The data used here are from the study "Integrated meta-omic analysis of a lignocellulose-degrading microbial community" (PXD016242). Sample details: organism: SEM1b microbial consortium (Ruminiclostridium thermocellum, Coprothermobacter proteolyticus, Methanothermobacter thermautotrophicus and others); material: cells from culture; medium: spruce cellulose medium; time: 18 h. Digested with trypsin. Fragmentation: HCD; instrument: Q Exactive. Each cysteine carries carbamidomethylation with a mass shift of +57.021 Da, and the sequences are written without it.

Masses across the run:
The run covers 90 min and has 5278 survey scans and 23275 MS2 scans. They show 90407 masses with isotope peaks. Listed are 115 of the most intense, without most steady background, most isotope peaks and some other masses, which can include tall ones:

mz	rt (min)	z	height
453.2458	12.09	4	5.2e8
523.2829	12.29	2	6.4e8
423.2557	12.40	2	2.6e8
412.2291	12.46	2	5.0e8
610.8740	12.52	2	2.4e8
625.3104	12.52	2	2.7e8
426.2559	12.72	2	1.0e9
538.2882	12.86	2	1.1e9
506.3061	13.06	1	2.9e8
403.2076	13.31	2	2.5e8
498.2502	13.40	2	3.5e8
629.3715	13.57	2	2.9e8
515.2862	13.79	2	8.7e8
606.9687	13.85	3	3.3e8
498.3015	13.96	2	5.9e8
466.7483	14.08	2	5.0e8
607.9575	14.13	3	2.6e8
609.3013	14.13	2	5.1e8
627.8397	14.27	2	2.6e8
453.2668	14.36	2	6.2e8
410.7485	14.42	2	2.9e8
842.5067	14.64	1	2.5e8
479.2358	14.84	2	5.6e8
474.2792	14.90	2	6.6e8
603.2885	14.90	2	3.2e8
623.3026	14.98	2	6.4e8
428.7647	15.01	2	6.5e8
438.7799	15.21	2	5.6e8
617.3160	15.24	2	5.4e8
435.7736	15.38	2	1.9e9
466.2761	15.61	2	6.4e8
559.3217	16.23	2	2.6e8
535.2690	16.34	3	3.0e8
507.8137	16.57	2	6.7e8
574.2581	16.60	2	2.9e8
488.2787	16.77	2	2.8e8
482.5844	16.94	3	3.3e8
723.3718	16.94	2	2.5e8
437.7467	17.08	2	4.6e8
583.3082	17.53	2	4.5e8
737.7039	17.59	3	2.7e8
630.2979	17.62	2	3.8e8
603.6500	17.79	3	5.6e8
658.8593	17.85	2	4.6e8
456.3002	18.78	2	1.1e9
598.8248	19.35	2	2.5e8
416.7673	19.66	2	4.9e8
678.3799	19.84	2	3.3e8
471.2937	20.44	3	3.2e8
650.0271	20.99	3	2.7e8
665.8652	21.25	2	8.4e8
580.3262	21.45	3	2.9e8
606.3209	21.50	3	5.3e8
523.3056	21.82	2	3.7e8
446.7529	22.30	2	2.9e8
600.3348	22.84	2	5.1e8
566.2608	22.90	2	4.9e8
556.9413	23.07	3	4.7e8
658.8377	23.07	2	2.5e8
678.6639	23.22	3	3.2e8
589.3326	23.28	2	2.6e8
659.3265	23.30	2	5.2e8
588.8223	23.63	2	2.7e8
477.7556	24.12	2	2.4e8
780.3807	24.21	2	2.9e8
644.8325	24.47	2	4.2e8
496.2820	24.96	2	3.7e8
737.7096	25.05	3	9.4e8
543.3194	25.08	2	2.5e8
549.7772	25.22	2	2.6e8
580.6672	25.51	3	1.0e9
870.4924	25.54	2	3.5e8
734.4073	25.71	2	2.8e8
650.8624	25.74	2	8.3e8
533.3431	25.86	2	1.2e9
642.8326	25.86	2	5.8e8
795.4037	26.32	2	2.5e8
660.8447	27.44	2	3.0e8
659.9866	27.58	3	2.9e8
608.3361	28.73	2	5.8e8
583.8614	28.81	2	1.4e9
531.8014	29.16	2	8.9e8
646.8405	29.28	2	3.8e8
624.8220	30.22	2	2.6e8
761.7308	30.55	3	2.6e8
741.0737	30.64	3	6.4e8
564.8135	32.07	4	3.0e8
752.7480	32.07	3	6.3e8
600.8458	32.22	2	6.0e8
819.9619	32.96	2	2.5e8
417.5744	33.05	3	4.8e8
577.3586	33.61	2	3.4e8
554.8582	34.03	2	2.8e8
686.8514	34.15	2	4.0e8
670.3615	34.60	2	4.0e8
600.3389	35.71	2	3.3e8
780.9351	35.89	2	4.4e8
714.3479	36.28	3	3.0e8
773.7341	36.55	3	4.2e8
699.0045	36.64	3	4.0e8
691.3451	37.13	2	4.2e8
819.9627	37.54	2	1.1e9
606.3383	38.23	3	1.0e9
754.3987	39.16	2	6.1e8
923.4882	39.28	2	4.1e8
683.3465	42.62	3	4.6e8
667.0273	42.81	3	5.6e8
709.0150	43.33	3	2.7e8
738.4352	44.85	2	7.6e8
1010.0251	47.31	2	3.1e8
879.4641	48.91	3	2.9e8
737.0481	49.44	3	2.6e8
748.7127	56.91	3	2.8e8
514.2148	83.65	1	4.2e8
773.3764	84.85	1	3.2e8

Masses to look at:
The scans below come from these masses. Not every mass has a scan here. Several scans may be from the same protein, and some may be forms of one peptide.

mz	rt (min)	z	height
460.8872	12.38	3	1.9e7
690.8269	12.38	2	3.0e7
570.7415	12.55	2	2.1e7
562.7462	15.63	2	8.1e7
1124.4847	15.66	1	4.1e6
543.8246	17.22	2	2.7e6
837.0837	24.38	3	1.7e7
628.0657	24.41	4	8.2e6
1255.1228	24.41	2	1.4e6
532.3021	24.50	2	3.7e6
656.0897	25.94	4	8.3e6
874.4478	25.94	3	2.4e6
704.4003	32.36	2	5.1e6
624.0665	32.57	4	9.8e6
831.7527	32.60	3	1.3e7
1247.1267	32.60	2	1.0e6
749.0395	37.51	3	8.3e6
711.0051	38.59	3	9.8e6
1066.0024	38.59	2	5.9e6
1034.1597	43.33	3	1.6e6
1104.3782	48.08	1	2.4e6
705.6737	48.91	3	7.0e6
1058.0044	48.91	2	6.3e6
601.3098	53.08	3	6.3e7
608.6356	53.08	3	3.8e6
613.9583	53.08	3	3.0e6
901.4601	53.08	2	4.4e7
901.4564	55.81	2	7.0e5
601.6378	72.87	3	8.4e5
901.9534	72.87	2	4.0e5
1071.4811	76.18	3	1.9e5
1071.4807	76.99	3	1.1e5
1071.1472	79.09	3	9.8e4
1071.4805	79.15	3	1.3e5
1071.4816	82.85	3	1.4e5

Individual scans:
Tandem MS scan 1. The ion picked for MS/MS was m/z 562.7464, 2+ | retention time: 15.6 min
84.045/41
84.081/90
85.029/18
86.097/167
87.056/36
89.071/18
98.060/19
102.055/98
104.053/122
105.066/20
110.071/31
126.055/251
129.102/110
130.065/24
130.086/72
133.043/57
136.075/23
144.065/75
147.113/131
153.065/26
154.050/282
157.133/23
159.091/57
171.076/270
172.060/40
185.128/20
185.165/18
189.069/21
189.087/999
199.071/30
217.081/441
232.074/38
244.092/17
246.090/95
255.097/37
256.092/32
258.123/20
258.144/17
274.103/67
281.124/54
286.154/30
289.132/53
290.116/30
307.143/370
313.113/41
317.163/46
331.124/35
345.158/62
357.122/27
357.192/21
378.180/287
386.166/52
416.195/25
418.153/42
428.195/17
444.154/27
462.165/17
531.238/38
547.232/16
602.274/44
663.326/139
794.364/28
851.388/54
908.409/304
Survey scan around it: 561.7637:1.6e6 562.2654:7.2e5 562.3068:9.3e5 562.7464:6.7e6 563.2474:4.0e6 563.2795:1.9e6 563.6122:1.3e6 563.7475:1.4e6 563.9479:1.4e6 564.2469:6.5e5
Marked peaks: 147.11 (y1 +K); 307.14 (y2 +C); 378.18 (y3 +A); 663.33 (y5 +VW); 794.36 (y6 +M); 851.39 (y7 +G); 908.41 (y8 +G); 217.08 (b2 +SE); 274.10 (b3 +G); 331.12 (b4 +G); 462.17 (b5 +M); 129.10 (y1-H2O); 130.09 (y1-NH3); 289.13 (y2-H2O); 290.12 (y2-NH3); 547.23 (y4-NH3); 199.07 (b2-H2O); 256.09 (b3-H2O); 313.11 (b4-H2O); 444.15 (b5-H2O); 189.09 (a2); 189.07 (internal GM); 232.07 (internal AC); 244.09 (internal EGG); 246.09 (internal GGM); 258.12 (internal WA); 286.15 (internal VW); 345.16 (internal GGMV); 357.19 (internal VWA); 418.15 (internal WAC); 84.05 (imm(E-H2O)); 84.08 (imm(K-NH3)); 102.06 (imm(E)); 104.05 (imm(M)); 133.04 (imm(C(cam))); 159.09 (imm(W))
Call: SEGGMVWACK (99%)
Source protein: Isocitrate dehydrogenase [NADP] (Cthe_0285, A3DC45, Acetivibrio thermocellus)

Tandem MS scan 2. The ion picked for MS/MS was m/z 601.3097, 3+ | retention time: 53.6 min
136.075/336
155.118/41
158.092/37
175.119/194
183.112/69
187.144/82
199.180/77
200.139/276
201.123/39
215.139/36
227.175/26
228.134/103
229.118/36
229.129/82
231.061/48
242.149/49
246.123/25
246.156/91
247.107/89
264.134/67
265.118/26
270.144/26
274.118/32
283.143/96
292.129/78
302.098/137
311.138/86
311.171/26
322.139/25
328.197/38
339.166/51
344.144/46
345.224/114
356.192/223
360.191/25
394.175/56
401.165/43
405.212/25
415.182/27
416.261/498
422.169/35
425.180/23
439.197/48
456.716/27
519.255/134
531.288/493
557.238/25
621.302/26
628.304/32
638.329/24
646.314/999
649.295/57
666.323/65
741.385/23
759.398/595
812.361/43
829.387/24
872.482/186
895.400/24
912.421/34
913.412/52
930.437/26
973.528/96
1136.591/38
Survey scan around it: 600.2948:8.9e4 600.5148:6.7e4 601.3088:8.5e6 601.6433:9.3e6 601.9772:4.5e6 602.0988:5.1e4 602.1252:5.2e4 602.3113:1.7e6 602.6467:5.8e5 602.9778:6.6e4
Marked peaks: 175.12 (y1 +R); 246.16 (y2 +A); 345.22 (y3 +V); 416.26 (y4 +A); 531.29 (y5 +D); 646.31 (y6 +D); 759.40 (y7 +I); 872.48 (y8 +L); 973.53 (y9 +T); 1136.59 (y10 +Y); 228.13 (b2 +NL); 356.19 (b3 +Q); 519.26 (b4 +Y); 666.32 (b5 +F); 829.39 (b6 +Y); 930.44 (b7 +T); 158.09 (y1-NH3); 229.13 (y2-NH3); 628.30 (y6-H2O); 741.39 (y7-H2O); 339.17 (b3-NH3); 649.30 (b5-NH3); 812.36 (b6-NH3); 912.42 (b7-H2O); 913.41 (b7-NH3); 200.14 (a2); 328.20 (a3); 638.33 (a5); 187.14 (internal TL-CO); 199.18 (internal LI-CO); 201.12 (internal ID-CO); 215.14 (internal TL); 227.18 (internal LI); 229.12 (internal ID); 231.06 (internal DD); 242.15 (internal LQ); 247.11 (internal YT-H2O); 264.13 (internal QY-CO); 265.12 (internal YT); 283.14 (internal YF-CO); 292.13 (internal QY); 302.10 (internal DDA); 311.14 (internal YF); 344.14 (internal IDD); 401.17 (internal DDAV); 405.21 (internal LQY); 415.18 (internal IDDA); 439.20 (internal QYF); 136.08 (imm(Y))
Call: NLQYFYTLIDDAVAR (99%)
Source protein: Isocitrate dehydrogenase [NADP] (Cthe_0285, A3DC45, Acetivibrio thermocellus)

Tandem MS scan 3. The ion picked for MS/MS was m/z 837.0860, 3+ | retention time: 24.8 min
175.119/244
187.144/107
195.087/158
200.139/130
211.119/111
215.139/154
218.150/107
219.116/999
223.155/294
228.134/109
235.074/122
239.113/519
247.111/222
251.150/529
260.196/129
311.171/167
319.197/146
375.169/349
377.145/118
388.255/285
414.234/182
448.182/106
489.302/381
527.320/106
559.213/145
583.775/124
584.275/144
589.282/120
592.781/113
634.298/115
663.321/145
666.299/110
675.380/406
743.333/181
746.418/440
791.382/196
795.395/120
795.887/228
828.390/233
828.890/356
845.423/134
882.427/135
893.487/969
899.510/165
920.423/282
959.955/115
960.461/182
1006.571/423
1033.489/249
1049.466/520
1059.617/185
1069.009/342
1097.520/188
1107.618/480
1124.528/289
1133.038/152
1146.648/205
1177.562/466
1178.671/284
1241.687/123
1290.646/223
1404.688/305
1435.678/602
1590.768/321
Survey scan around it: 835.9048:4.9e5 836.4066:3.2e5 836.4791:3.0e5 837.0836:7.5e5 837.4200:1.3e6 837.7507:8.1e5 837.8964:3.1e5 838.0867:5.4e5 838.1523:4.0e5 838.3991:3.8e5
Marked peaks: 260.20 (y2 +LK); 388.26 (y4 +GA); 489.30 (y5 +T); 675.38 (y6 +W); 746.42 (y7 +A); 893.49 (y8 +F); 1006.57 (y9 +I); 1107.62 (y10 +T); 251.15 (b2 +HL); 795.40 (b7); 882.43 (b8 +S); 1097.52 (b10 +TN); 592.78 (b11++ +S); 666.30 (b12++ +M[+15.9949]); 583.78 (b11-H2O++); 743.33 (b14-H2O++); 223.16 (a2); 584.28 (b11-H2O++ iso1)
Call: HLKGEETSTNSM[+15.9949]ATIFAWTGALK (99%)
Source protein: Isocitrate dehydrogenase [NADP] (Cthe_0285, A3DC45, Acetivibrio thermocellus)

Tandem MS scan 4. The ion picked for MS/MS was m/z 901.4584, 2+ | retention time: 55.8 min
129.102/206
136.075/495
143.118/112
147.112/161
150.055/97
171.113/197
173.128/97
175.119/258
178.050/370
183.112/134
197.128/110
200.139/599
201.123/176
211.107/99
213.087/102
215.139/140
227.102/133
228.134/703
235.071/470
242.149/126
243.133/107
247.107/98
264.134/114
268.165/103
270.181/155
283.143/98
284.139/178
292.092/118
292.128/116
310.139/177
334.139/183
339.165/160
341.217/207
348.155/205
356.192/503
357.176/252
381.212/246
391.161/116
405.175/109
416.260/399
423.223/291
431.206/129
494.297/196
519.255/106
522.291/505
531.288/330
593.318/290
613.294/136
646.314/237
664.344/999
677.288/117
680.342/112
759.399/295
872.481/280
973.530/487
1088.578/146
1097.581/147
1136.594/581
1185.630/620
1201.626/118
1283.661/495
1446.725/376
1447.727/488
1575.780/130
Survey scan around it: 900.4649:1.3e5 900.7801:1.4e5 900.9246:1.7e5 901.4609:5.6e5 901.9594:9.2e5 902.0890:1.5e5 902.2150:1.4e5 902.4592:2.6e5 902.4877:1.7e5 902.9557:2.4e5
Same neutral mass as scan 2, in a different charge state, but 2 min later. Shared peaks include that scan's y1, y4, y5, y6, y7, y8, y9 and y10.
Marked peaks: 175.12 (y1 +R); 416.26 (y4 +AVA); 531.29 (y5 +D); 646.31 (y6 +D); 759.40 (y7 +I); 872.48 (y8 +L); 973.53 (y9 +T); 1136.59 (y10 +Y); 1283.66 (y11 +F); 1446.73 (y12 +Y); 228.13 (b2 +NL); 356.19 (b3 +Q); 519.26 (b4 +Y); 211.11 (b2-NH3); 339.17 (b3-NH3); 200.14 (a2); 242.15 (internal AVA); 357.18 (internal DAVA); 136.08 (imm(Y)); 1447.73 (y12 iso1)
Call: NLQYFYTLIDDAVAR (99%)
Source protein: Isocitrate dehydrogenase [NADP] (Cthe_0285, A3DC45, Acetivibrio thermocellus)

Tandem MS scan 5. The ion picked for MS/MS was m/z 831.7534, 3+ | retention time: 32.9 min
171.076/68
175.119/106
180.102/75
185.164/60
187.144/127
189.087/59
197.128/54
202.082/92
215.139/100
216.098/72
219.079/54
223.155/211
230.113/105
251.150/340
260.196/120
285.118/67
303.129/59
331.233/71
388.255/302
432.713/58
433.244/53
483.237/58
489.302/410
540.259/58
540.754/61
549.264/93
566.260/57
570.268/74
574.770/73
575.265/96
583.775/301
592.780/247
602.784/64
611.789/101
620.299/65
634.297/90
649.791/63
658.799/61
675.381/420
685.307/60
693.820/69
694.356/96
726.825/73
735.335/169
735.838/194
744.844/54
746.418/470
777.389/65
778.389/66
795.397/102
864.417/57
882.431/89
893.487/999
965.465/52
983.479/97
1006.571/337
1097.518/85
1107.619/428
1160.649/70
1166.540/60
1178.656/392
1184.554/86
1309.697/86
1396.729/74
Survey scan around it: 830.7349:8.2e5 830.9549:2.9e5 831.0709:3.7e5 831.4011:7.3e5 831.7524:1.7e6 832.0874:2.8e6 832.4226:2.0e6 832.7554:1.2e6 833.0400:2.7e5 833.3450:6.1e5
Against scan 3, this peptide measures about 16.00 Da lighter. Recurring here: that scan's y2, y4, y5, y6, y7, y8, y9 and y10.
Marked peaks: 260.20 (y2 +LK); 331.23 (y3 +A); 388.26 (y4 +G); 489.30 (y5 +T); 675.38 (y6 +W); 746.42 (y7 +A); 893.49 (y8 +F); 1006.57 (y9 +I); 1107.62 (y10 +T); 1178.66 (y11 +A); 1309.70 (y12 +M); 1396.73 (y13 +S); 251.15 (b2 +HL); 694.36 (b6); 795.40 (b7 +T); 882.43 (b8 +S); 983.48 (b9 +T); 1097.52 (b10 +N); 549.26 (b10++); 1184.55 (b11 +S); 592.78 (b11++); 693.82 (b13++ +MA); 1160.65 (y11-H2O); 777.39 (b7-H2O); 864.42 (b8-H2O); 432.71 (b8-H2O++); 965.47 (b9-H2O); 483.24 (b9-H2O++); 540.26 (b10-H2O++); 540.75 (b10-NH3++); 1166.54 (b11-H2O); 583.78 (b11-H2O++); 649.79 (b12-NH3++); 685.31 (b13-NH3++); 735.34 (b14-H2O++); 223.16 (a2); 171.08 (internal TS-H2O); 187.14 (internal TI-CO); 189.09 (internal TS); 197.13 (internal TI-H2O); 202.08 (internal NS); 215.14 (internal TI); 216.10 (internal TN); 219.08 (internal SM); 230.11 (internal TGA); 285.12 (internal STN-H2O); 303.13 (internal STN); 433.24 (internal ATIF); 735.84 (b14-H2O++ iso1); 778.39 (b7-H2O iso1)
Call: HLKGEETSTNSMATIFAWTGALK (99%)
Source protein: Isocitrate dehydrogenase [NADP] (Cthe_0285, A3DC45, Acetivibrio thermocellus)

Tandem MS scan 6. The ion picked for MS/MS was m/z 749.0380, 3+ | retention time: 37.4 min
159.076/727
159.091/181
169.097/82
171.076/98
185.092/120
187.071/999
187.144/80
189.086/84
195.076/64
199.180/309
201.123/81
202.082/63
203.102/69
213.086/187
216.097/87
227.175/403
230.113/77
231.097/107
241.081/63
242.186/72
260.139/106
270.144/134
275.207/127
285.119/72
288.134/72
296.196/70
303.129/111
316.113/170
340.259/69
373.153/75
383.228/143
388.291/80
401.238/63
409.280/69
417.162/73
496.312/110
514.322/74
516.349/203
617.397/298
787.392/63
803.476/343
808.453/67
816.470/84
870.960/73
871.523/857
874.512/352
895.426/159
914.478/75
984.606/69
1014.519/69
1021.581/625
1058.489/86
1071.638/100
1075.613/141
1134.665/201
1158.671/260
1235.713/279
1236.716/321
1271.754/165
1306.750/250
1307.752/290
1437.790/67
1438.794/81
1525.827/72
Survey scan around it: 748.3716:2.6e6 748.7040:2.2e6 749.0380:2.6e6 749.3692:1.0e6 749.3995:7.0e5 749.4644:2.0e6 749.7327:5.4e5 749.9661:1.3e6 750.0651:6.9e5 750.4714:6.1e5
Marked peaks: 275.21 (y2 +KK); 388.29 (y3 +L); 516.35 (y5 +GA); 617.40 (y6 +T); 803.48 (y7 +W); 874.51 (y8 +A); 1021.58 (y9 +F); 1134.67 (y10 +I); 1235.71 (y11 +T); 1306.75 (y12 +A); 1437.79 (y13 +M); 187.07 (b2 +GE); 316.11 (b3 +E); 417.16 (b4 +T); 159.08 (a2); 171.08 (internal TS-H2O); 189.09 (internal TS); 203.10 (internal ET-CO); 213.09 (internal ET-H2O); 230.11 (internal TGA); 231.10 (internal ET); 242.19 (internal LK); 260.14 (internal WT-CO); 288.13 (internal WT); 159.09 (imm(W)); 1236.72 (y11 iso1); 1307.75 (y12 iso1); 1438.79 (y13 iso1)
Call: GEETSTN[+0.9840]SMATIFAWTGALKK isolated at M+1 (70%); alternatively GEETSTNSMATIFAWTGALKK isolated at M+2 (20%)
Either deamidation, or the instrument picked a heavier isotope.
Source protein: Isocitrate dehydrogenase [NADP] (Cthe_0285, A3DC45, Acetivibrio thermocellus)

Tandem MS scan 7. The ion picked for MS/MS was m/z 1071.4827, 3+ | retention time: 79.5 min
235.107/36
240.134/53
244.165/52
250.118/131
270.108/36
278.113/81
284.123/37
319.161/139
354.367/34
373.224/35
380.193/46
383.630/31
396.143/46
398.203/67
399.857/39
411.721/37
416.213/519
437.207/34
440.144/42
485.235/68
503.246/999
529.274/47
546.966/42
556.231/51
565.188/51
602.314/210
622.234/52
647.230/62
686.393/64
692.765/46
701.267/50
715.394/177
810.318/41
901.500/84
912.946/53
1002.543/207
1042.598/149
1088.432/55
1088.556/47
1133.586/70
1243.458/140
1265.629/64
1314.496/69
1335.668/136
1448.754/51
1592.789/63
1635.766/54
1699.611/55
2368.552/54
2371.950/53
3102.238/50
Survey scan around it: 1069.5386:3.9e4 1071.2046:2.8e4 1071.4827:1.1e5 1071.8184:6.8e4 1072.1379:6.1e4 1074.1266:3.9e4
Marked peaks: 319.16 (y3 +DGK); 416.21 (y4 +P); 503.25 (y5 +S); 602.31 (y6 +V); 715.39 (y7 +L); 901.50 (y9 +SV); 1002.54 (y10 +T); 1133.59 (y11 +M); 1335.67 (y13 +AM); 1448.75 (y14 +L); 1592.79 (y16 +GS); 278.11 (b2 +NY); 565.19 (b5 +DGD); 1243.46 (b11); 1314.50 (b12 +A); 398.20 (y4-H2O); 485.24 (y5-H2O); 647.23 (b6-NH3); 250.12 (a2); 270.11 (internal PDG)
Call: NYDGDVM[+15.9949]SDMVASAFGSLAMMTSVLVSPDGK isolated at M+1 (55%); alternatively NYDGDVMSDM[+15.9949]VASAFGSLAMMTSVLVSPDGK isolated at M+1 (40%)
Localization is not certain.
Source protein: Isocitrate dehydrogenase [NADP] (Cthe_0285, A3DC45, Acetivibrio thermocellus)

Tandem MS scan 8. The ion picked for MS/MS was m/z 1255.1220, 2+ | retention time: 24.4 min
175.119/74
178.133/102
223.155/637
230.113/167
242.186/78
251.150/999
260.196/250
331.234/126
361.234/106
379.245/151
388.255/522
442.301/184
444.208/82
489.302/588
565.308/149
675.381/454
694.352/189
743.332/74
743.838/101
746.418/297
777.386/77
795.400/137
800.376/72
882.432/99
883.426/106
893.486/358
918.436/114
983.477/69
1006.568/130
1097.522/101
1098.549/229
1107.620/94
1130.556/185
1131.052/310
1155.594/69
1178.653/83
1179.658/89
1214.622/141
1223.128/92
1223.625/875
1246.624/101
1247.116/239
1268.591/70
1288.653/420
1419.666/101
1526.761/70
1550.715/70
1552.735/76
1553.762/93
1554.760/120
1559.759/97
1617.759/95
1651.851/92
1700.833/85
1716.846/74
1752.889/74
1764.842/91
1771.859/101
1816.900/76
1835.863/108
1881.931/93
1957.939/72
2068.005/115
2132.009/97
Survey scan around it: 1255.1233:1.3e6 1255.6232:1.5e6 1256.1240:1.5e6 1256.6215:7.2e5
Same neutral mass as scan 3, at another charge and at about the same time. Shared peaks include scan 3's y2, y4, y5, y6, y7, y8, y9 and y10.
Marked peaks: 260.20 (y2 +LK); 331.23 (y3 +A); 388.26 (y4 +G); 489.30 (y5 +T); 675.38 (y6 +W); 746.42 (y7 +A); 893.49 (y8 +F); 1006.57 (y9 +I); 1107.62 (y10 +T); 1178.65 (y11 +A); 1526.76 (y14 +NSM[+15.9949]); 251.15 (b2 +HL); 379.25 (b3 +K); 565.31 (b5 +GE); 694.35 (b6 +E); 795.40 (b7 +T); 882.43 (b8 +S); 983.48 (b9 +T); 1097.52 (b10 +N); 242.19 (y2-H2O); 361.23 (b3-H2O); 777.39 (b7-H2O); 743.33 (b14-H2O++); 800.38 (b15-NH3++); 223.16 (a2); 1223.13 (precursor-CH4SO++); 230.11 (internal TGA); 444.21 (internal KGEE); 743.84 (b14-H2O++ iso1); 1179.66 (y11 iso1)
Call: HLKGEETSTNSM[+15.9949]ATIFAWTGALK (99%)
Source protein: Isocitrate dehydrogenase [NADP] (Cthe_0285, A3DC45, Acetivibrio thermocellus)

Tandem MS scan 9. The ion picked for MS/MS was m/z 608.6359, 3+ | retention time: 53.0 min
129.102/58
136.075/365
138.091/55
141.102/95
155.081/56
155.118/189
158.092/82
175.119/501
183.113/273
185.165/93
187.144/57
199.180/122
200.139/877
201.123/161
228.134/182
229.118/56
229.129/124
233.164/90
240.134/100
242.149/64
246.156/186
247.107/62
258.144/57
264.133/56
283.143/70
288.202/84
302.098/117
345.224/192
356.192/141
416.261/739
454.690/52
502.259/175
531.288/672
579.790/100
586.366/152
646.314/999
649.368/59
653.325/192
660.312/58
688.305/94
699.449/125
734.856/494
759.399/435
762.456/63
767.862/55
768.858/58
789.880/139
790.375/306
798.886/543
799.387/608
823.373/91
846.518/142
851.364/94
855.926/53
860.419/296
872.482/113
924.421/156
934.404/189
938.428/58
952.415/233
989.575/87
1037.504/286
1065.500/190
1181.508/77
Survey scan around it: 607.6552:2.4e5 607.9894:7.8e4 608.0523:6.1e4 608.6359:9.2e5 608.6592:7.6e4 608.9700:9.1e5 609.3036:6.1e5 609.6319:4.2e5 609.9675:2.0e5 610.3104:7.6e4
Marked peaks: no ion series assigned
Call: not identified

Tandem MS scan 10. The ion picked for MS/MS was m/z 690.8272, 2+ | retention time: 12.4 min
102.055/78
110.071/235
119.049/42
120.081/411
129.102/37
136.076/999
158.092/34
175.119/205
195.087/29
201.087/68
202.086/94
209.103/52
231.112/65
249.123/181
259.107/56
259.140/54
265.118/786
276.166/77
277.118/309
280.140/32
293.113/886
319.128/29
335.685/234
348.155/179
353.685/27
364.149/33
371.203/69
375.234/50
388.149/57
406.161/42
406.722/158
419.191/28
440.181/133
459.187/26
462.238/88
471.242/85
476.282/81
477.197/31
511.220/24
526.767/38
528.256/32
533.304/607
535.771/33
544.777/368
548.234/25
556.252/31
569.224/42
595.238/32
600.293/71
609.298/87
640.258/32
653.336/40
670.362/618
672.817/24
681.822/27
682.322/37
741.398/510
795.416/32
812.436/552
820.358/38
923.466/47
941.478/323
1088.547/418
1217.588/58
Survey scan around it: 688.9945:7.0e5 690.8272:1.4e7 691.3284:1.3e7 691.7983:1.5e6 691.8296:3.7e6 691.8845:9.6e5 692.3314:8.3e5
Marked peaks: 175.12 (y1 +R); 276.17 (y2 +T); 375.23 (y3 +V); 476.28 (y4 +T); 533.30 (y5 +G); 670.36 (y6 +H); 335.69 (y6++); 741.40 (y7 +A); 371.20 (y7++); 812.44 (y8 +A); 406.72 (y8++); 941.48 (y9 +E); 471.24 (y9++); 1088.55 (y10 +F); 544.78 (y10++); 1217.59 (y11 +E); 609.30 (y11++); 293.11 (b2 +YE); 440.18 (b3 +F); 569.22 (b4 +E); 640.26 (b5 +A); 158.09 (y1-NH3); 259.14 (y2-NH3); 653.34 (y6-NH3); 795.42 (y8-NH3); 923.47 (y9-H2O); 462.24 (y9-H2O++); 535.77 (y10-H2O++); 600.29 (y11-H2O++); 265.12 (a2); 681.82 (precursor-H2O++); 682.32 (precursor-NH3++); 195.09 (internal HG); 201.09 (internal EA); 209.10 (internal AH); 249.12 (internal EF-CO); 259.11 (internal EF-H2O); 277.12 (internal EF); 280.14 (internal AAH); 348.16 (internal FEA); 388.15 (internal EFE-H2O); 406.16 (internal EFE); 419.19 (internal FEAA); 477.20 (internal EFEA); 102.06 (imm(E)); 110.07 (imm(H)); 120.08 (imm(F)); 136.08 (imm(Y))
Call: YEFEAAHGTVTR (99%)
Source protein: Isocitrate dehydrogenase [NADP] (Cthe_0285, A3DC45, Acetivibrio thermocellus)

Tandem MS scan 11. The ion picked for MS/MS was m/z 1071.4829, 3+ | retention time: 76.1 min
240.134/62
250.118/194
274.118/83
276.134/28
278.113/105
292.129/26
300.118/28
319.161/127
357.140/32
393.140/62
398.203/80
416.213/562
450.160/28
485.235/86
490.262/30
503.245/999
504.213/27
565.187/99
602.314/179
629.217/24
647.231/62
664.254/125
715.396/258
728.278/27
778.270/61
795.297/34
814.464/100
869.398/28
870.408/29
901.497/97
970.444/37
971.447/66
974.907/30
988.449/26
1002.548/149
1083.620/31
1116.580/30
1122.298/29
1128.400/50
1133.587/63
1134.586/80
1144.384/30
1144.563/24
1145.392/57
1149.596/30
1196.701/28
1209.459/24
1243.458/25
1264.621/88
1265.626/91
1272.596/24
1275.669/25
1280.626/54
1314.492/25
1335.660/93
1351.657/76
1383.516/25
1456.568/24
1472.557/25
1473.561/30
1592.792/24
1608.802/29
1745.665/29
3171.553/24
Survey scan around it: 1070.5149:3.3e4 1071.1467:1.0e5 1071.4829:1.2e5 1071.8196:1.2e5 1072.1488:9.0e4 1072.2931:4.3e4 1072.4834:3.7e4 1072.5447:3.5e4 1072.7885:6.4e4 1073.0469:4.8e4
Marked peaks: 319.16 (y3 +DGK); 416.21 (y4 +P); 503.25 (y5 +S); 602.31 (y6 +V); 715.40 (y7 +L); 814.46 (y8 +V); 901.50 (y9 +S); 1002.55 (y10 +T); 1133.59 (y11 +M); 1264.62 (y12 +M); 1335.66 (y13 +A); 1592.79 (y16 +GSL); 278.11 (b2 +NY); 393.14 (b3 +D); 450.16 (b4 +G); 565.19 (b5 +D); 664.25 (b6 +V); 795.30 (b7 +M); 1144.38 (b10 +SDM[+15.9949]); 1243.46 (b11 +V); 1314.49 (b12 +A); 1472.56 (b14 +SA); 398.20 (y4-H2O); 485.24 (y5-H2O); 647.23 (b6-NH3); 778.27 (b7-NH3); 1383.52 (b13-H2O); 1745.67 (b17-H2O); 250.12 (a2); 274.12 (internal FGS-H2O); 276.13 (internal AFG); 292.13 (internal FGS); 300.12 (internal SPD); 357.14 (internal SPDG); 1134.59 (y11 iso1); 1145.39 (b10 iso1); 1265.63 (y12 iso1); 1473.56 (b14 iso1)
Call: NYDGDVMSDM[+15.9949]VASAFGSLAMMTSVLVSPDGK isolated at M+1 (99%)
Source protein: Isocitrate dehydrogenase [NADP] (Cthe_0285, A3DC45, Acetivibrio thermocellus)

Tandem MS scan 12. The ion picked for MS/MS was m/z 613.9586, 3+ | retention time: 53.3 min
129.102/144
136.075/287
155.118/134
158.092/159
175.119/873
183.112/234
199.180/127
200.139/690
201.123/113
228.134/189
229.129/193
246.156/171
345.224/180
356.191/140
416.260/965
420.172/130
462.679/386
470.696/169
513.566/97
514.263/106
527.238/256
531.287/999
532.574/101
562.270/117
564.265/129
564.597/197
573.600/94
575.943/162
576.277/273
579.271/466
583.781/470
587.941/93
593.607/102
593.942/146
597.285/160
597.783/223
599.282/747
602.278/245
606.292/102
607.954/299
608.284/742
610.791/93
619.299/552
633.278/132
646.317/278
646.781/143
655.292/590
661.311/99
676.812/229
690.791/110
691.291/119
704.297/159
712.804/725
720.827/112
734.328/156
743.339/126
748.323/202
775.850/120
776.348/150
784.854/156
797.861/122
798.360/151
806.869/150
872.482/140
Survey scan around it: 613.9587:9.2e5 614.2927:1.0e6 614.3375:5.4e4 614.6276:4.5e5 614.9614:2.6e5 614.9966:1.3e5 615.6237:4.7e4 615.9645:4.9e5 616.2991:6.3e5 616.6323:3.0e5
Marked peaks: no ion series assigned
Call: unidentified

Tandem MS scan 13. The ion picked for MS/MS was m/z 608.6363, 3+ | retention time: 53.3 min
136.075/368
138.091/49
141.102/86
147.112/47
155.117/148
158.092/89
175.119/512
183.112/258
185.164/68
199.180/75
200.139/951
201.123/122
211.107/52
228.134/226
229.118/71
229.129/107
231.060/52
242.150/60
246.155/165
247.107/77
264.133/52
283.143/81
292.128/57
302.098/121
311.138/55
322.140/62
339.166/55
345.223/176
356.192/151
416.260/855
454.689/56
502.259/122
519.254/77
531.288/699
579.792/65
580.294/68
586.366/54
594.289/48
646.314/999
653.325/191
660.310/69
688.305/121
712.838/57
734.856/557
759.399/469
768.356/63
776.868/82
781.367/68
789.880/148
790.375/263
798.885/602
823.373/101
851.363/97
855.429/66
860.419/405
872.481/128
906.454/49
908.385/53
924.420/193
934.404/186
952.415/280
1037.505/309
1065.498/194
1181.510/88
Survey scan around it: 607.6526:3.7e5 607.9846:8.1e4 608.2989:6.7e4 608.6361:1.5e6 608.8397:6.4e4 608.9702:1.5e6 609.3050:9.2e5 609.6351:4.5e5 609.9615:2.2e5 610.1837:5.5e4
Marked peaks: no ion series assigned
Call: unknown

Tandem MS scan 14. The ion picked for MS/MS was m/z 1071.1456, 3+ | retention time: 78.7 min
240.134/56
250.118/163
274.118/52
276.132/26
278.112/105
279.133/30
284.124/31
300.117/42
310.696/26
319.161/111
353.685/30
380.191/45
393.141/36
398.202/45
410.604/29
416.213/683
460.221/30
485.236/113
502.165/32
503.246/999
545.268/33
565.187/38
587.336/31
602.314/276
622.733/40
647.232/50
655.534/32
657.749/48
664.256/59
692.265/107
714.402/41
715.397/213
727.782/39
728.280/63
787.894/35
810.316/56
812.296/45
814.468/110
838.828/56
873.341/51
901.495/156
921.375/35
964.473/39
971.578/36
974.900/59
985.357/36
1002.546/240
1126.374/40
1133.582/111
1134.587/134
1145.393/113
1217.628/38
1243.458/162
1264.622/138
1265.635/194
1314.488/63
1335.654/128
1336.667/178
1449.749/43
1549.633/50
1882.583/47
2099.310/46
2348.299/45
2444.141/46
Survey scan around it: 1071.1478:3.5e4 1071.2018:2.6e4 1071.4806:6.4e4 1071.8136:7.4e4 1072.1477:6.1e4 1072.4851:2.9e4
Marked peaks: 319.16 (y3 +DGK); 416.21 (y4 +P); 503.25 (y5 +S); 602.31 (y6 +V); 715.40 (y7 +L); 814.47 (y8 +V); 901.50 (y9 +S); 1002.55 (y10 +T); 1133.58 (y11 +M); 1264.62 (y12 +M); 1335.65 (y13 +A); 278.11 (b2 +NY); 393.14 (b3 +D); 565.19 (b5 +GD); 664.26 (b6 +V); 1243.46 (b11); 1314.49 (b12 +A); 398.20 (y4-H2O); 485.24 (y5-H2O); 787.89 (y16-H2O++); 647.23 (b6-NH3); 1126.37 (b10-H2O); 250.12 (a2); 276.13 (internal AFG); 300.12 (internal SPD); 1134.59 (y11 iso1); 1265.64 (y12 iso1); 1336.67 (y13 iso1)
Call: NYDGDVM[+15.9949]SDMVASAFGSLAMMTSVLVSPDGK (55%); alternatively NYDGDVMSDM[+15.9949]VASAFGSLAMMTSVLVSPDGK (45%)
Localization is not certain.
Source protein: Isocitrate dehydrogenase [NADP] (Cthe_0285, A3DC45, Acetivibrio thermocellus)

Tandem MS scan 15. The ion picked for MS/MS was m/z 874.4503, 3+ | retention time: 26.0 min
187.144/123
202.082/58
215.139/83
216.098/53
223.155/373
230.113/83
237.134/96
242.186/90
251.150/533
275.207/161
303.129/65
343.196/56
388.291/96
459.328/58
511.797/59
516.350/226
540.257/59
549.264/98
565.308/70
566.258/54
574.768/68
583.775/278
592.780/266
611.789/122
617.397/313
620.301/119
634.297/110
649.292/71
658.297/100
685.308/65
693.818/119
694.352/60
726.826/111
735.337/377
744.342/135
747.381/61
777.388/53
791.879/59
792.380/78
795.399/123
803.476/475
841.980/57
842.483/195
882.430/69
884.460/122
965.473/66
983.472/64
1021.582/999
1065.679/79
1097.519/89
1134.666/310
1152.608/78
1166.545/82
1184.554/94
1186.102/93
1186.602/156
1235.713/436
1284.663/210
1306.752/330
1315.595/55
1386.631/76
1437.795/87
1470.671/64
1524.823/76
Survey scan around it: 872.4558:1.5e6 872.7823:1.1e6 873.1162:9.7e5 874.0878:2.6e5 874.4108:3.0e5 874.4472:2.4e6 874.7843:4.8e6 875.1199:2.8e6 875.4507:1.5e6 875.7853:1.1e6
Relative to scan 5, the neutral mass is about 128.09 Da heavier. Shared peaks include that scan's b7, b8, b9, b10, b10++, b11, b11++ and b13++. Moved by the same mass: that scan's y2 to 388.29 (y3 here), y3 to 459.33 (y4 here), y4 to 516.35 (y5 here), y5 to 617.40 (y6 here), y6 to 803.48 (y7 here).
Marked peaks: 275.21 (y2 +KK); 388.29 (y3 +L); 459.33 (y4 +A); 516.35 (y5 +G); 617.40 (y6 +T); 803.48 (y7 +W); 1021.58 (y9 +FA); 1134.67 (y10 +I); 1235.71 (y11 +T); 1306.75 (y12 +A); 1437.80 (y13 +M); 1524.82 (y14 +S); 1186.10 (y22++); 251.15 (b2 +HL); 565.31 (b5 +KGE); 694.35 (b6 +E); 795.40 (b7 +T); 882.43 (b8 +S); 983.47 (b9 +T); 1097.52 (b10 +N); 549.26 (b10++); 1184.55 (b11 +S); 592.78 (b11++); 1315.60 (b12 +M); 658.30 (b12++); 1386.63 (b13 +A); 693.82 (b13++); 744.34 (b14++ +T); 777.39 (b7-H2O); 965.47 (b9-H2O); 540.26 (b10-H2O++); 1166.55 (b11-H2O); 583.78 (b11-H2O++); 649.29 (b12-H2O++); 685.31 (b13-NH3++); 735.34 (b14-H2O++); 791.88 (b15-H2O++); 223.16 (a2); 187.14 (internal TI-CO); 202.08 (internal NS); 215.14 (internal TI); 216.10 (internal TN); 230.11 (internal TGA); 242.19 (internal LK); 303.13 (internal STN); 343.20 (internal TGAL); 792.38 (b15-H2O++ iso1); 1186.60 (y22++ iso1)
Call: HLKGEETSTNSMATIFAWTGALKK (99%)
Source protein: Isocitrate dehydrogenase [NADP] (Cthe_0285, A3DC45, Acetivibrio thermocellus)

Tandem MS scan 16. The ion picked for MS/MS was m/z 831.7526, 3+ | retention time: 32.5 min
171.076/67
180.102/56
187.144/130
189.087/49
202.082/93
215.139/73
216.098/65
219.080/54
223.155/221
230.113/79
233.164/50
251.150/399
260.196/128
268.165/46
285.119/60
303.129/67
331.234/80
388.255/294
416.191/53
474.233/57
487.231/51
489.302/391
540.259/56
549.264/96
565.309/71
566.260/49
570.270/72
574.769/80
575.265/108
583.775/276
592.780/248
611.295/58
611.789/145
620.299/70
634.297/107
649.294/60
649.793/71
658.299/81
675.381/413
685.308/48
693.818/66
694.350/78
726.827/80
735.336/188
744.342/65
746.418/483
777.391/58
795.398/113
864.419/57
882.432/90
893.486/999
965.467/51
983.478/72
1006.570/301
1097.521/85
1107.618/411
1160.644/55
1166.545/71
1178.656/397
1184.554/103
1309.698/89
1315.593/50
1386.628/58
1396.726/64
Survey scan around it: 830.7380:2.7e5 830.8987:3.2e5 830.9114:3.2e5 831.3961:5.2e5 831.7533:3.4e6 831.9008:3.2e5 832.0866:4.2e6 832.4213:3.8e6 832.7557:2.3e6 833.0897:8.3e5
Same precursor as scan 5 and at about the same time. Recurring here: scan 5's y6, y7, y8, y9, y10, y11, y12 and y13.
Marked peaks: 260.20 (y2 +LK); 331.23 (y3 +A); 388.26 (y4 +G); 489.30 (y5 +T); 675.38 (y6 +W); 746.42 (y7 +A); 893.49 (y8 +F); 1006.57 (y9 +I); 1107.62 (y10 +T); 1178.66 (y11 +A); 1309.70 (y12 +M); 1396.73 (y13 +S); 251.15 (b2 +HL); 565.31 (b5 +KGE); 694.35 (b6 +E); 795.40 (b7 +T); 882.43 (b8 +S); 983.48 (b9 +T); 1097.52 (b10 +N); 549.26 (b10++); 1184.55 (b11 +S); 592.78 (b11++); 1315.59 (b12 +M); 658.30 (b12++); 1386.63 (b13 +A); 693.82 (b13++); 744.34 (b14++ +T); 1160.64 (y11-H2O); 777.39 (b7-H2O); 864.42 (b8-H2O); 965.47 (b9-H2O); 540.26 (b10-H2O++); 1166.55 (b11-H2O); 583.78 (b11-H2O++); 649.29 (b12-H2O++); 649.79 (b12-NH3++); 685.31 (b13-NH3++); 735.34 (b14-H2O++); 223.16 (a2); 171.08 (internal TS-H2O); 187.14 (internal TI-CO); 189.09 (internal TS); 202.08 (internal NS); 215.14 (internal TI); 216.10 (internal TN); 219.08 (internal SM); 230.11 (internal TGA); 285.12 (internal STN-H2O); 303.13 (internal STN); 416.19 (internal AWTG)
Call: HLKGEETSTNSMATIFAWTGALK (99%)
Source protein: Isocitrate dehydrogenase [NADP] (Cthe_0285, A3DC45, Acetivibrio thermocellus)

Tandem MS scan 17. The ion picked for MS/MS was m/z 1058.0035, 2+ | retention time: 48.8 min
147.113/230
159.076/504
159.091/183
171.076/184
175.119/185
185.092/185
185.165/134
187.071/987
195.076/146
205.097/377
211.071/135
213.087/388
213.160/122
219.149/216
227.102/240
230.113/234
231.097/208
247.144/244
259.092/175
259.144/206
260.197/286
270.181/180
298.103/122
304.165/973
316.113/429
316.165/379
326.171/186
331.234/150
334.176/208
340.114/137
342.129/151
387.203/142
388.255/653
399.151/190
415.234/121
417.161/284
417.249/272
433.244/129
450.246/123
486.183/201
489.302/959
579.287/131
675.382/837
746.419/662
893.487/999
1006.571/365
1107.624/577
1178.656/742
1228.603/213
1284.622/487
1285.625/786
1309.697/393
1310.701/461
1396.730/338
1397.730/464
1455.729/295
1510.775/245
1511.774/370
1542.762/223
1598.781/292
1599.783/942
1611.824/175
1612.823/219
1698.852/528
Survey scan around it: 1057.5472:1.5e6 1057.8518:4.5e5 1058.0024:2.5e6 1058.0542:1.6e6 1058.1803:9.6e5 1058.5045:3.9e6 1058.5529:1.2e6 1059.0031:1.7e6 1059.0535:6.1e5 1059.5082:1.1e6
Compared with scan 16, this peptide measures about 378.24 Da lighter. The peaks in common include that scan's y6, y7, y8, y9, y10, y11, y12 and y13. Shifted by that mass: scan 16's b5 to 187.07 (b2 here), b6 to 316.11 (b3 here), b7 to 417.16 (b4 here).
Marked peaks: 147.11 (y1 +K); 260.20 (y2 +L); 331.23 (y3 +A); 388.26 (y4 +G); 489.30 (y5 +T); 675.38 (y6 +W); 746.42 (y7 +A); 893.49 (y8 +F); 1006.57 (y9 +I); 1107.62 (y10 +T); 1178.66 (y11 +A); 1309.70 (y12 +M); 1396.73 (y13 +S); 1510.78 (y14 +N); 1611.82 (y15 +T); 1698.85 (y16 +S); 187.07 (b2 +GE); 316.11 (b3 +E); 417.16 (b4 +T); 298.10 (b3-H2O); 399.15 (b4-H2O); 486.18 (b5-H2O); 159.08 (a2); 213.09 (internal ET-H2O); 230.11 (internal TGA); 231.10 (internal ET); 259.09 (internal EE); 433.24 (internal ATIF); 159.09 (imm(W)); 1310.70 (y12 iso1); 1397.73 (y13 iso1); 1511.77 (y14 iso1); 1612.82 (y15 iso1)
Call: GEETSTNSMATIFAWTGALK (99%)
Source protein: Isocitrate dehydrogenase [NADP] (Cthe_0285, A3DC45, Acetivibrio thermocellus)
Looks chimeric with: FGVIVGSGIGGITTFEEQFR/2 at m/z 1057.55, with 175.12 (y1); 205.10 (b2); 304.17 (b3); 417.25 (b4); 450.25 (y3); 579.29 (y4); 1284.62 (y11); 1598.78 (y15)

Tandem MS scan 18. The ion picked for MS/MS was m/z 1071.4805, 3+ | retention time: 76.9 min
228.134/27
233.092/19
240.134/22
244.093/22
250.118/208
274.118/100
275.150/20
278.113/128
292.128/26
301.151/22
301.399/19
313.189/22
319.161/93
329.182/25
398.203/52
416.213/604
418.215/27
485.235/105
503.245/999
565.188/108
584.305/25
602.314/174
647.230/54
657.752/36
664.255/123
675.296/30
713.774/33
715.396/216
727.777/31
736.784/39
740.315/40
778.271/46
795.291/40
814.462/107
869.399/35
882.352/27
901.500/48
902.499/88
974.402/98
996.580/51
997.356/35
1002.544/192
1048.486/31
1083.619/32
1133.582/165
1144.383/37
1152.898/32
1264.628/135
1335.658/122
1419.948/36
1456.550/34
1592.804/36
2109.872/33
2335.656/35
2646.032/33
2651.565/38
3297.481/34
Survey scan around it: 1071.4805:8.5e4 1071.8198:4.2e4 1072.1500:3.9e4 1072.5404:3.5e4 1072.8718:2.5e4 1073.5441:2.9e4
Marked peaks: 319.16 (y3 +DGK); 416.21 (y4 +P); 503.25 (y5 +S); 602.31 (y6 +V); 715.40 (y7 +L); 814.46 (y8 +V); 901.50 (y9 +S); 1002.54 (y10 +T); 1133.58 (y11 +M); 1264.63 (y12 +M); 1335.66 (y13 +A); 1592.80 (y16 +GSL); 278.11 (b2 +NY); 565.19 (b5 +DGD); 664.26 (b6 +V); 795.29 (b7 +M); 997.36 (b9 +SD); 1144.38 (b10 +M[+15.9949]); 301.15 (y3-H2O); 398.20 (y4-H2O); 485.24 (y5-H2O); 584.31 (y6-H2O); 647.23 (b6-NH3); 778.27 (b7-NH3); 250.12 (a2); 274.12 (internal FGS-H2O); 292.13 (internal FGS); 329.18 (internal VASA); 902.50 (y9 iso1)
Call: NYDGDVMSDM[+15.9949]VASAFGSLAMMTSVLVSPDGK isolated at M+1 (99%)
Source protein: Isocitrate dehydrogenase [NADP] (Cthe_0285, A3DC45, Acetivibrio thermocellus)

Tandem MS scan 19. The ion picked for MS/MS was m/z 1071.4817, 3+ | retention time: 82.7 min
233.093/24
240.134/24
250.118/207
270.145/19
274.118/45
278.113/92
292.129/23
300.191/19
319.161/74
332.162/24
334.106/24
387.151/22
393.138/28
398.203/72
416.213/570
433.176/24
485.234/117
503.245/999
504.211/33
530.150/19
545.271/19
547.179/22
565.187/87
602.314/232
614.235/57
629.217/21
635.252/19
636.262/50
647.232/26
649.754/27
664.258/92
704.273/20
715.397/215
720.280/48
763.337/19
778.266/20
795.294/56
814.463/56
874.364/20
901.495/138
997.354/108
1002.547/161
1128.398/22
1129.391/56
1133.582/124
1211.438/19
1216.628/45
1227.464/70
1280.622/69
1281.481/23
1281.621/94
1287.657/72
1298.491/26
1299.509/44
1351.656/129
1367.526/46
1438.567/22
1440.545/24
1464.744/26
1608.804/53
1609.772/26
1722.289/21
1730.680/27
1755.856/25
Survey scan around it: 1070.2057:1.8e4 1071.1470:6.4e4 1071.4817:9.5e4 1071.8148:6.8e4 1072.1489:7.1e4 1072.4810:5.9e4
Marked peaks: 319.16 (y3 +DGK); 416.21 (y4 +P); 503.25 (y5 +S); 602.31 (y6 +V); 715.40 (y7 +L); 814.46 (y8 +V); 901.50 (y9 +S); 1002.55 (y10 +T); 1133.58 (y11 +M); 1280.62 (y12 +M[+15.9949]); 1351.66 (y13 +A); 1464.74 (y14 +L); 1608.80 (y16 +GS); 1755.86 (y17 +F); 278.11 (b2 +NY); 393.14 (b3 +D); 565.19 (b5 +GD); 664.26 (b6 +V); 795.29 (b7 +M); 997.35 (b9 +SD); 1128.40 (b10 +M); 1227.46 (b11 +V); 1298.49 (b12 +A); 398.20 (y4-H2O); 485.23 (y5-H2O); 1216.63 (y12-CH4SO); 1287.66 (y13-CH4SO); 547.18 (b5-H2O); 647.23 (b6-NH3); 778.27 (b7-NH3); 1281.48 (b12-NH3); 1367.53 (b13-H2O); 1438.57 (b14-H2O); 1730.68 (b17-NH3); 250.12 (a2); 636.26 (a6); 233.09 (internal MT); 274.12 (internal FGS-H2O); 292.13 (internal FGS); 300.19 (internal SVL); 332.16 (internal LAM[+15.9949]); 334.11 (internal MSD); 387.15 (internal DGDV); 433.18 (internal DVMS); 1281.62 (y12 iso1)
Call: NYDGDVMSDMVASAFGSLAM[+15.9949]MTSVLVSPDGK isolated at M+1 (98%)
Source protein: Isocitrate dehydrogenase [NADP] (Cthe_0285, A3DC45, Acetivibrio thermocellus)

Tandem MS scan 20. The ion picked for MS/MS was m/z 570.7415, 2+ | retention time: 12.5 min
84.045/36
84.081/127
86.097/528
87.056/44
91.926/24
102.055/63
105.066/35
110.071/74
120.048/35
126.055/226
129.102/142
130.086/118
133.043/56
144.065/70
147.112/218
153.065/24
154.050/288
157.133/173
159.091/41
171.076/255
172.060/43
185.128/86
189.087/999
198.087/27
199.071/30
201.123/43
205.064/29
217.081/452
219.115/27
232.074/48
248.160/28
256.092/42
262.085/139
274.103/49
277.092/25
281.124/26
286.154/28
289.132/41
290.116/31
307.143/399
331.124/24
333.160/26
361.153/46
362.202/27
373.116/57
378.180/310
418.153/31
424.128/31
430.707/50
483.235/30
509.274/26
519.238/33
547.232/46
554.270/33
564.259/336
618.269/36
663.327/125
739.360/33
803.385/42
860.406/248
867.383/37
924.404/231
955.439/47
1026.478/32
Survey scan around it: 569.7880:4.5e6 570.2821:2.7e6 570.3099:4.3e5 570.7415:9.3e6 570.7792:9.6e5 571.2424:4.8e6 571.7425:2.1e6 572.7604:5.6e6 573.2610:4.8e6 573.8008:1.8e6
Compared with scan 1, this peptide measures about 15.99 Da heavier. Shared peaks include scan 1's b2, b3, b4, y1, y2, y3 and y5. Moved by the same mass: that scan's y7 to 867.38, y8 to 924.40.
Marked peaks: 147.11 (y1 +K); 307.14 (y2 +C); 378.18 (y3 +A); 564.26 (y4 +W); 663.33 (y5 +V); 867.38 (y7 +GM[+15.9949]); 924.40 (y8 +G); 217.08 (b2 +SE); 274.10 (b3 +G); 331.12 (b4 +G); 129.10 (y1-H2O); 130.09 (y1-NH3); 289.13 (y2-H2O); 290.12 (y2-NH3); 361.15 (y3-NH3); 547.23 (y4-NH3); 803.39 (y7-CH4SO); 860.41 (y8-CH4SO); 199.07 (b2-H2O); 256.09 (b3-H2O); 189.09 (a2); 205.06 (internal GM[+15.9949]); 232.07 (internal AC); 262.09 (internal GGM[+15.9949]); 286.15 (internal VW); 418.15 (internal WAC); 84.05 (imm(E-H2O)); 84.08 (imm(K-NH3)); 102.06 (imm(E)); 133.04 (imm(C(cam))); 159.09 (imm(W))
Call: SEGGM[+15.9949]VWACK (99%)
Source protein: Isocitrate dehydrogenase [NADP] (Cthe_0285, A3DC45, Acetivibrio thermocellus)

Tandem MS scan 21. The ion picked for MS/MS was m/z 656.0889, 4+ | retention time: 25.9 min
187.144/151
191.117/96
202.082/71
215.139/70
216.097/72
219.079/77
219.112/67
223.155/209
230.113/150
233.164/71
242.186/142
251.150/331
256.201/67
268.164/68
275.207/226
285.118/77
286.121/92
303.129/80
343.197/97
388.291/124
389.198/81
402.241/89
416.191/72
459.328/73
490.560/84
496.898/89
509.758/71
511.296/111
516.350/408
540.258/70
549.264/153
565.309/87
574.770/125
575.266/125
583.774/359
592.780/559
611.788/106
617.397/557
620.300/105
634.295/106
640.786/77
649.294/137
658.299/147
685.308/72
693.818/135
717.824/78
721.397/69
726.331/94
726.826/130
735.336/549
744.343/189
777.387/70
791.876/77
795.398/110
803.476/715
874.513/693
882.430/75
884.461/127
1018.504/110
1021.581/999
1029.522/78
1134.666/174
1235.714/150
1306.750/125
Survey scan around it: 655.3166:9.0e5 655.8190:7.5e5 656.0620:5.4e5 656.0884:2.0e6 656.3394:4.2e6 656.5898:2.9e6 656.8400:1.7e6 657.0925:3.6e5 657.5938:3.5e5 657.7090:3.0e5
The same neutral mass as scan 15, at another charge and at about the same time. Recurring here: that scan's y4, y5, y6, y7, y9, y10, y11 and y12.
Marked peaks: 275.21 (y2 +KK); 388.29 (y3 +L); 459.33 (y4 +A); 516.35 (y5 +G); 617.40 (y6 +T); 803.48 (y7 +W); 402.24 (y7++); 874.51 (y8 +A); 1021.58 (y9 +F); 511.30 (y9++); 1134.67 (y10 +I); 1235.71 (y11 +T); 1306.75 (y12 +A); 251.15 (b2 +HL); 565.31 (b5 +KGE); 795.40 (b7 +ET); 882.43 (b8 +S); 549.26 (b10++ +TN); 592.78 (b11++ +S); 658.30 (b12++ +M); 693.82 (b13++ +A); 744.34 (b14++ +T); 777.39 (b7-H2O); 389.20 (b7-H2O++); 540.26 (b10-H2O++); 583.77 (b11-H2O++); 649.29 (b12-H2O++); 685.31 (b13-NH3++); 735.34 (b14-H2O++); 791.88 (b15-H2O++); 223.16 (a2); 187.14 (internal TI-CO); 191.12 (internal FA-CO); 202.08 (internal NS); 215.14 (internal TI); 216.10 (internal TN); 219.08 (internal SM); 219.11 (internal FA); 230.11 (internal TGA); 242.19 (internal LK); 285.12 (internal STN-H2O); 303.13 (internal STN); 343.20 (internal TGAL); 416.19 (internal AWTG)
Call: HLKGEETSTNSMATIFAWTGALKK (99%)
Source protein: Isocitrate dehydrogenase [NADP] (Cthe_0285, A3DC45, Acetivibrio thermocellus)

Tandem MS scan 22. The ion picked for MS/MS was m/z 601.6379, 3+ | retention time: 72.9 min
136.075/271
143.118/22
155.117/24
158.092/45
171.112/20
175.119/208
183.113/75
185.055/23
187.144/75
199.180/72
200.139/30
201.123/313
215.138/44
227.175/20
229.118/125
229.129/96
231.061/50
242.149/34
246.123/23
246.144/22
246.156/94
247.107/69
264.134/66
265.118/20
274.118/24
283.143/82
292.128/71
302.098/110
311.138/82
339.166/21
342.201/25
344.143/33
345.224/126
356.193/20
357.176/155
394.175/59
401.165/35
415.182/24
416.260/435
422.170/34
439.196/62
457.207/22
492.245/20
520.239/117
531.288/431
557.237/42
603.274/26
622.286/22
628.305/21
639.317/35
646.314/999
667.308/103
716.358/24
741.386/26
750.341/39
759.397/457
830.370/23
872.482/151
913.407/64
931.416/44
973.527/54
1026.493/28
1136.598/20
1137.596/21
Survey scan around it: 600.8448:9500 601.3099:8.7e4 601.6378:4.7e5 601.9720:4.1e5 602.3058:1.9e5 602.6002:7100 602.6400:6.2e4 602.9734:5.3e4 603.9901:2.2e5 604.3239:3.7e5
Relative to scan 2, the neutral mass is about 0.98 Da heavier. The peaks in common include scan 2's y3, y4, y5, y6, y7, y8, y9 and y10. Moved by the same mass: that scan's b2 to 229.12, b3 to 357.18, b4 to 520.24, b5 to 667.31, b6 to 830.37.
Marked peaks: 175.12 (y1 +R); 246.16 (y2 +A); 345.22 (y3 +V); 416.26 (y4 +A); 531.29 (y5 +D); 646.31 (y6 +D); 759.40 (y7 +I); 872.48 (y8 +L); 973.53 (y9 +T); 1136.60 (y10 +Y); 229.12 (b2 +N[+0.9840]L); 357.18 (b3 +Q); 520.24 (b4 +Y); 667.31 (b5 +F); 830.37 (b6 +Y); 931.42 (b7 +T); 158.09 (y1-NH3); 229.13 (y2-NH3); 628.31 (y6-H2O); 741.39 (y7-H2O); 339.17 (b3-H2O); 913.41 (b7-H2O); 1026.49 (b8-H2O); 201.12 (a2); 492.25 (a4); 639.32 (a5); 143.12 (internal AV-CO); 171.11 (internal AV); 187.14 (internal TL-CO); 199.18 (internal LI-CO); 215.14 (internal TL); 227.18 (internal LI); 231.06 (internal DD); 242.15 (internal LQ); 247.11 (internal YT-H2O); 264.13 (internal QY-CO); 265.12 (internal YT); 283.14 (internal YF-CO); 292.13 (internal QY); 302.10 (internal DDA); 311.14 (internal YF); 342.20 (internal LID); 344.14 (internal IDD); 401.17 (internal DDAV); 415.18 (internal IDDA); 439.20 (internal QYF); 136.08 (imm(Y)); 1137.60 (y10 iso1)
Call: N[+0.9840]LQYFYTLIDDAVAR (98%)
Source protein: Isocitrate dehydrogenase [NADP] (Cthe_0285, A3DC45, Acetivibrio thermocellus)

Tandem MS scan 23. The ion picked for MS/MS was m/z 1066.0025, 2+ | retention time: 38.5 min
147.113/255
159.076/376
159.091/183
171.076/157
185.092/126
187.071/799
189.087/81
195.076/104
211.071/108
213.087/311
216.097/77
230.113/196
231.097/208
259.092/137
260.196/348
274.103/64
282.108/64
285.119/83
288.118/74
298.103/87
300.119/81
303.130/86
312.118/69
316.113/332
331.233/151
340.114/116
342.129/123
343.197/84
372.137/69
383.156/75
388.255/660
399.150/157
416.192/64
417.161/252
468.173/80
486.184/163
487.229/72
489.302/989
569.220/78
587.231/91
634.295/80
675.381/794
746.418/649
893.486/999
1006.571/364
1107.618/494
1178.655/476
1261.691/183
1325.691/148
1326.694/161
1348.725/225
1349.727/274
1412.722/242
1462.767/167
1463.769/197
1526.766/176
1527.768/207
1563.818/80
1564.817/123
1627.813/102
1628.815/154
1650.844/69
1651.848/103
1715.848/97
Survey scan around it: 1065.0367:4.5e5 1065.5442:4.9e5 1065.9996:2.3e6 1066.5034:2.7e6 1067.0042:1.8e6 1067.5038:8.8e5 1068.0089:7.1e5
Against scan 17, the neutral mass is about 16.00 Da heavier. The peaks in common include scan 17's y4, y5, y6, y7, y8, y9, y10 and y11. Shifted by that mass: that scan's y12 to 1325.69, y13 to 1412.72, y14 to 1526.77, y15 to 1627.81.
Marked peaks: 147.11 (y1 +K); 260.20 (y2 +L); 331.23 (y3 +A); 388.26 (y4 +G); 489.30 (y5 +T); 675.38 (y6 +W); 746.42 (y7 +A); 893.49 (y8 +F); 1006.57 (y9 +I); 1107.62 (y10 +T); 1178.66 (y11 +A); 1325.69 (y12 +M[+15.9949]); 1412.72 (y13 +S); 1526.77 (y14 +N); 1627.81 (y15 +T); 187.07 (b2 +GE); 316.11 (b3 +E); 417.16 (b4 +T); 1261.69 (y12-CH4SO); 1348.73 (y13-CH4SO); 1462.77 (y14-CH4SO); 1563.82 (y15-CH4SO); 1650.84 (y16-CH4SO); 298.10 (b3-H2O); 399.15 (b4-H2O); 486.18 (b5-H2O); 587.23 (b6-H2O); 159.08 (a2); 288.12 (a3); 171.08 (internal TS-H2O); 189.09 (internal TS); 213.09 (internal ET-H2O); 216.10 (internal TN); 230.11 (internal TGA); 231.10 (internal ET); 259.09 (internal EE); 285.12 (internal STN-H2O); 303.13 (internal STN); 343.20 (internal TGAL); 416.19 (internal AWTG); 159.09 (imm(W)); 1326.69 (y12 iso1); 1349.73 (y13-CH4SO iso1); 1463.77 (y14-CH4SO iso1); 1527.77 (y14 iso1); 1564.82 (y15-CH4SO iso1); 1628.82 (y15 iso1); 1651.85 (y16-CH4SO iso1)
Call: GEETSTNSM[+15.9949]ATIFAWTGALK (99%)
Source protein: Isocitrate dehydrogenase [NADP] (Cthe_0285, A3DC45, Acetivibrio thermocellus)

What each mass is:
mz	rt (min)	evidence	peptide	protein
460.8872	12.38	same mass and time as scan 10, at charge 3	YEFEAAHGTVTR	Isocitrate dehydrogenase [NADP] (A3DC45)
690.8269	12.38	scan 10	YEFEAAHGTVTR	Isocitrate dehydrogenase [NADP] (A3DC45)
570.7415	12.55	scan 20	SEGGM[+15.9949]VWACK	Isocitrate dehydrogenase [NADP] (A3DC45)
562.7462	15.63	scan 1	SEGGMVWACK	Isocitrate dehydrogenase [NADP] (A3DC45)
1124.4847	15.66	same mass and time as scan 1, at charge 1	SEGGMVWACK	Isocitrate dehydrogenase [NADP] (A3DC45)
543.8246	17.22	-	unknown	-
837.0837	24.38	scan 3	HLKGEETSTNSM[+15.9949]ATIFAWTGALK	Isocitrate dehydrogenase [NADP] (A3DC45)
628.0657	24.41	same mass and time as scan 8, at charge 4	HLKGEETSTNSM[+15.9949]ATIFAWTGALK	Isocitrate dehydrogenase [NADP] (A3DC45)
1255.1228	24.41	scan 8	HLKGEETSTNSM[+15.9949]ATIFAWTGALK	Isocitrate dehydrogenase [NADP] (A3DC45)
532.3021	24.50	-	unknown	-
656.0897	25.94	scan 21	HLKGEETSTNSMATIFAWTGALKK	Isocitrate dehydrogenase [NADP] (A3DC45)
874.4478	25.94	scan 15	HLKGEETSTNSMATIFAWTGALKK	Isocitrate dehydrogenase [NADP] (A3DC45)
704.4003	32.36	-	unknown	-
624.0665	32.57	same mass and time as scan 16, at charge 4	HLKGEETSTNSMATIFAWTGALK	Isocitrate dehydrogenase [NADP] (A3DC45)
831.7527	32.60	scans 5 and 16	HLKGEETSTNSMATIFAWTGALK	Isocitrate dehydrogenase [NADP] (A3DC45)
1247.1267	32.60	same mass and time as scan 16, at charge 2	HLKGEETSTNSMATIFAWTGALK	Isocitrate dehydrogenase [NADP] (A3DC45)
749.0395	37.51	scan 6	GEETSTN[+0.9840]SMATIFAWTGALKK isolated at M+1 (uncertain)	Isocitrate dehydrogenase [NADP] (A3DC45)
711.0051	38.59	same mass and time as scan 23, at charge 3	GEETSTNSM[+15.9949]ATIFAWTGALK	Isocitrate dehydrogenase [NADP] (A3DC45)
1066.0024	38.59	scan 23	GEETSTNSM[+15.9949]ATIFAWTGALK	Isocitrate dehydrogenase [NADP] (A3DC45)
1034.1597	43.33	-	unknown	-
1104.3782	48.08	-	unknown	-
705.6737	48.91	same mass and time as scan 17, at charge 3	GEETSTNSMATIFAWTGALK	Isocitrate dehydrogenase [NADP] (A3DC45)
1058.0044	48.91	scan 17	GEETSTNSMATIFAWTGALK	Isocitrate dehydrogenase [NADP] (A3DC45)
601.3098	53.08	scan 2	NLQYFYTLIDDAVAR	Isocitrate dehydrogenase [NADP] (A3DC45)
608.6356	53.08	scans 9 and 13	unknown	-
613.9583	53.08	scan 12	unknown	-
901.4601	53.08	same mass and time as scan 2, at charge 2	NLQYFYTLIDDAVAR	Isocitrate dehydrogenase [NADP] (A3DC45)
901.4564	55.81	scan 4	NLQYFYTLIDDAVAR	Isocitrate dehydrogenase [NADP] (A3DC45)
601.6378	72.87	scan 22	N[+0.9840]LQYFYTLIDDAVAR	Isocitrate dehydrogenase [NADP] (A3DC45)
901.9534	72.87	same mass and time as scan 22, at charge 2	N[+0.9840]LQYFYTLIDDAVAR	Isocitrate dehydrogenase [NADP] (A3DC45)
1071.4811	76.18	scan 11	NYDGDVMSDM[+15.9949]VASAFGSLAMMTSVLVSPDGK isolated at M+1	Isocitrate dehydrogenase [NADP] (A3DC45)
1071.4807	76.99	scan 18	NYDGDVMSDM[+15.9949]VASAFGSLAMMTSVLVSPDGK isolated at M+1	Isocitrate dehydrogenase [NADP] (A3DC45)
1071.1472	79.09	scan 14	NYDGDVM[+15.9949]SDMVASAFGSLAMMTSVLVSPDGK (site uncertain)	Isocitrate dehydrogenase [NADP] (A3DC45)
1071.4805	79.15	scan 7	NYDGDVM[+15.9949]SDMVASAFGSLAMMTSVLVSPDGK isolated at M+1 (site uncertain)	Isocitrate dehydrogenase [NADP] (A3DC45)
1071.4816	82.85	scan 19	NYDGDVMSDMVASAFGSLAM[+15.9949]MTSVLVSPDGK isolated at M+1	Isocitrate dehydrogenase [NADP] (A3DC45)

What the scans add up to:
- Scans 1, 2, 3, 4, 5, 6, 7, 8, 10, 11, 14, 15, 16, 17, 18, 19, 20, 21, 22 and 23: 8 peptides of Isocitrate dehydrogenase [NADP] (Cthe_0285, A3DC45, Acetivibrio thermocellus). These scans cover residues 241-255, 259-311 and 316-339 of its 402 residues.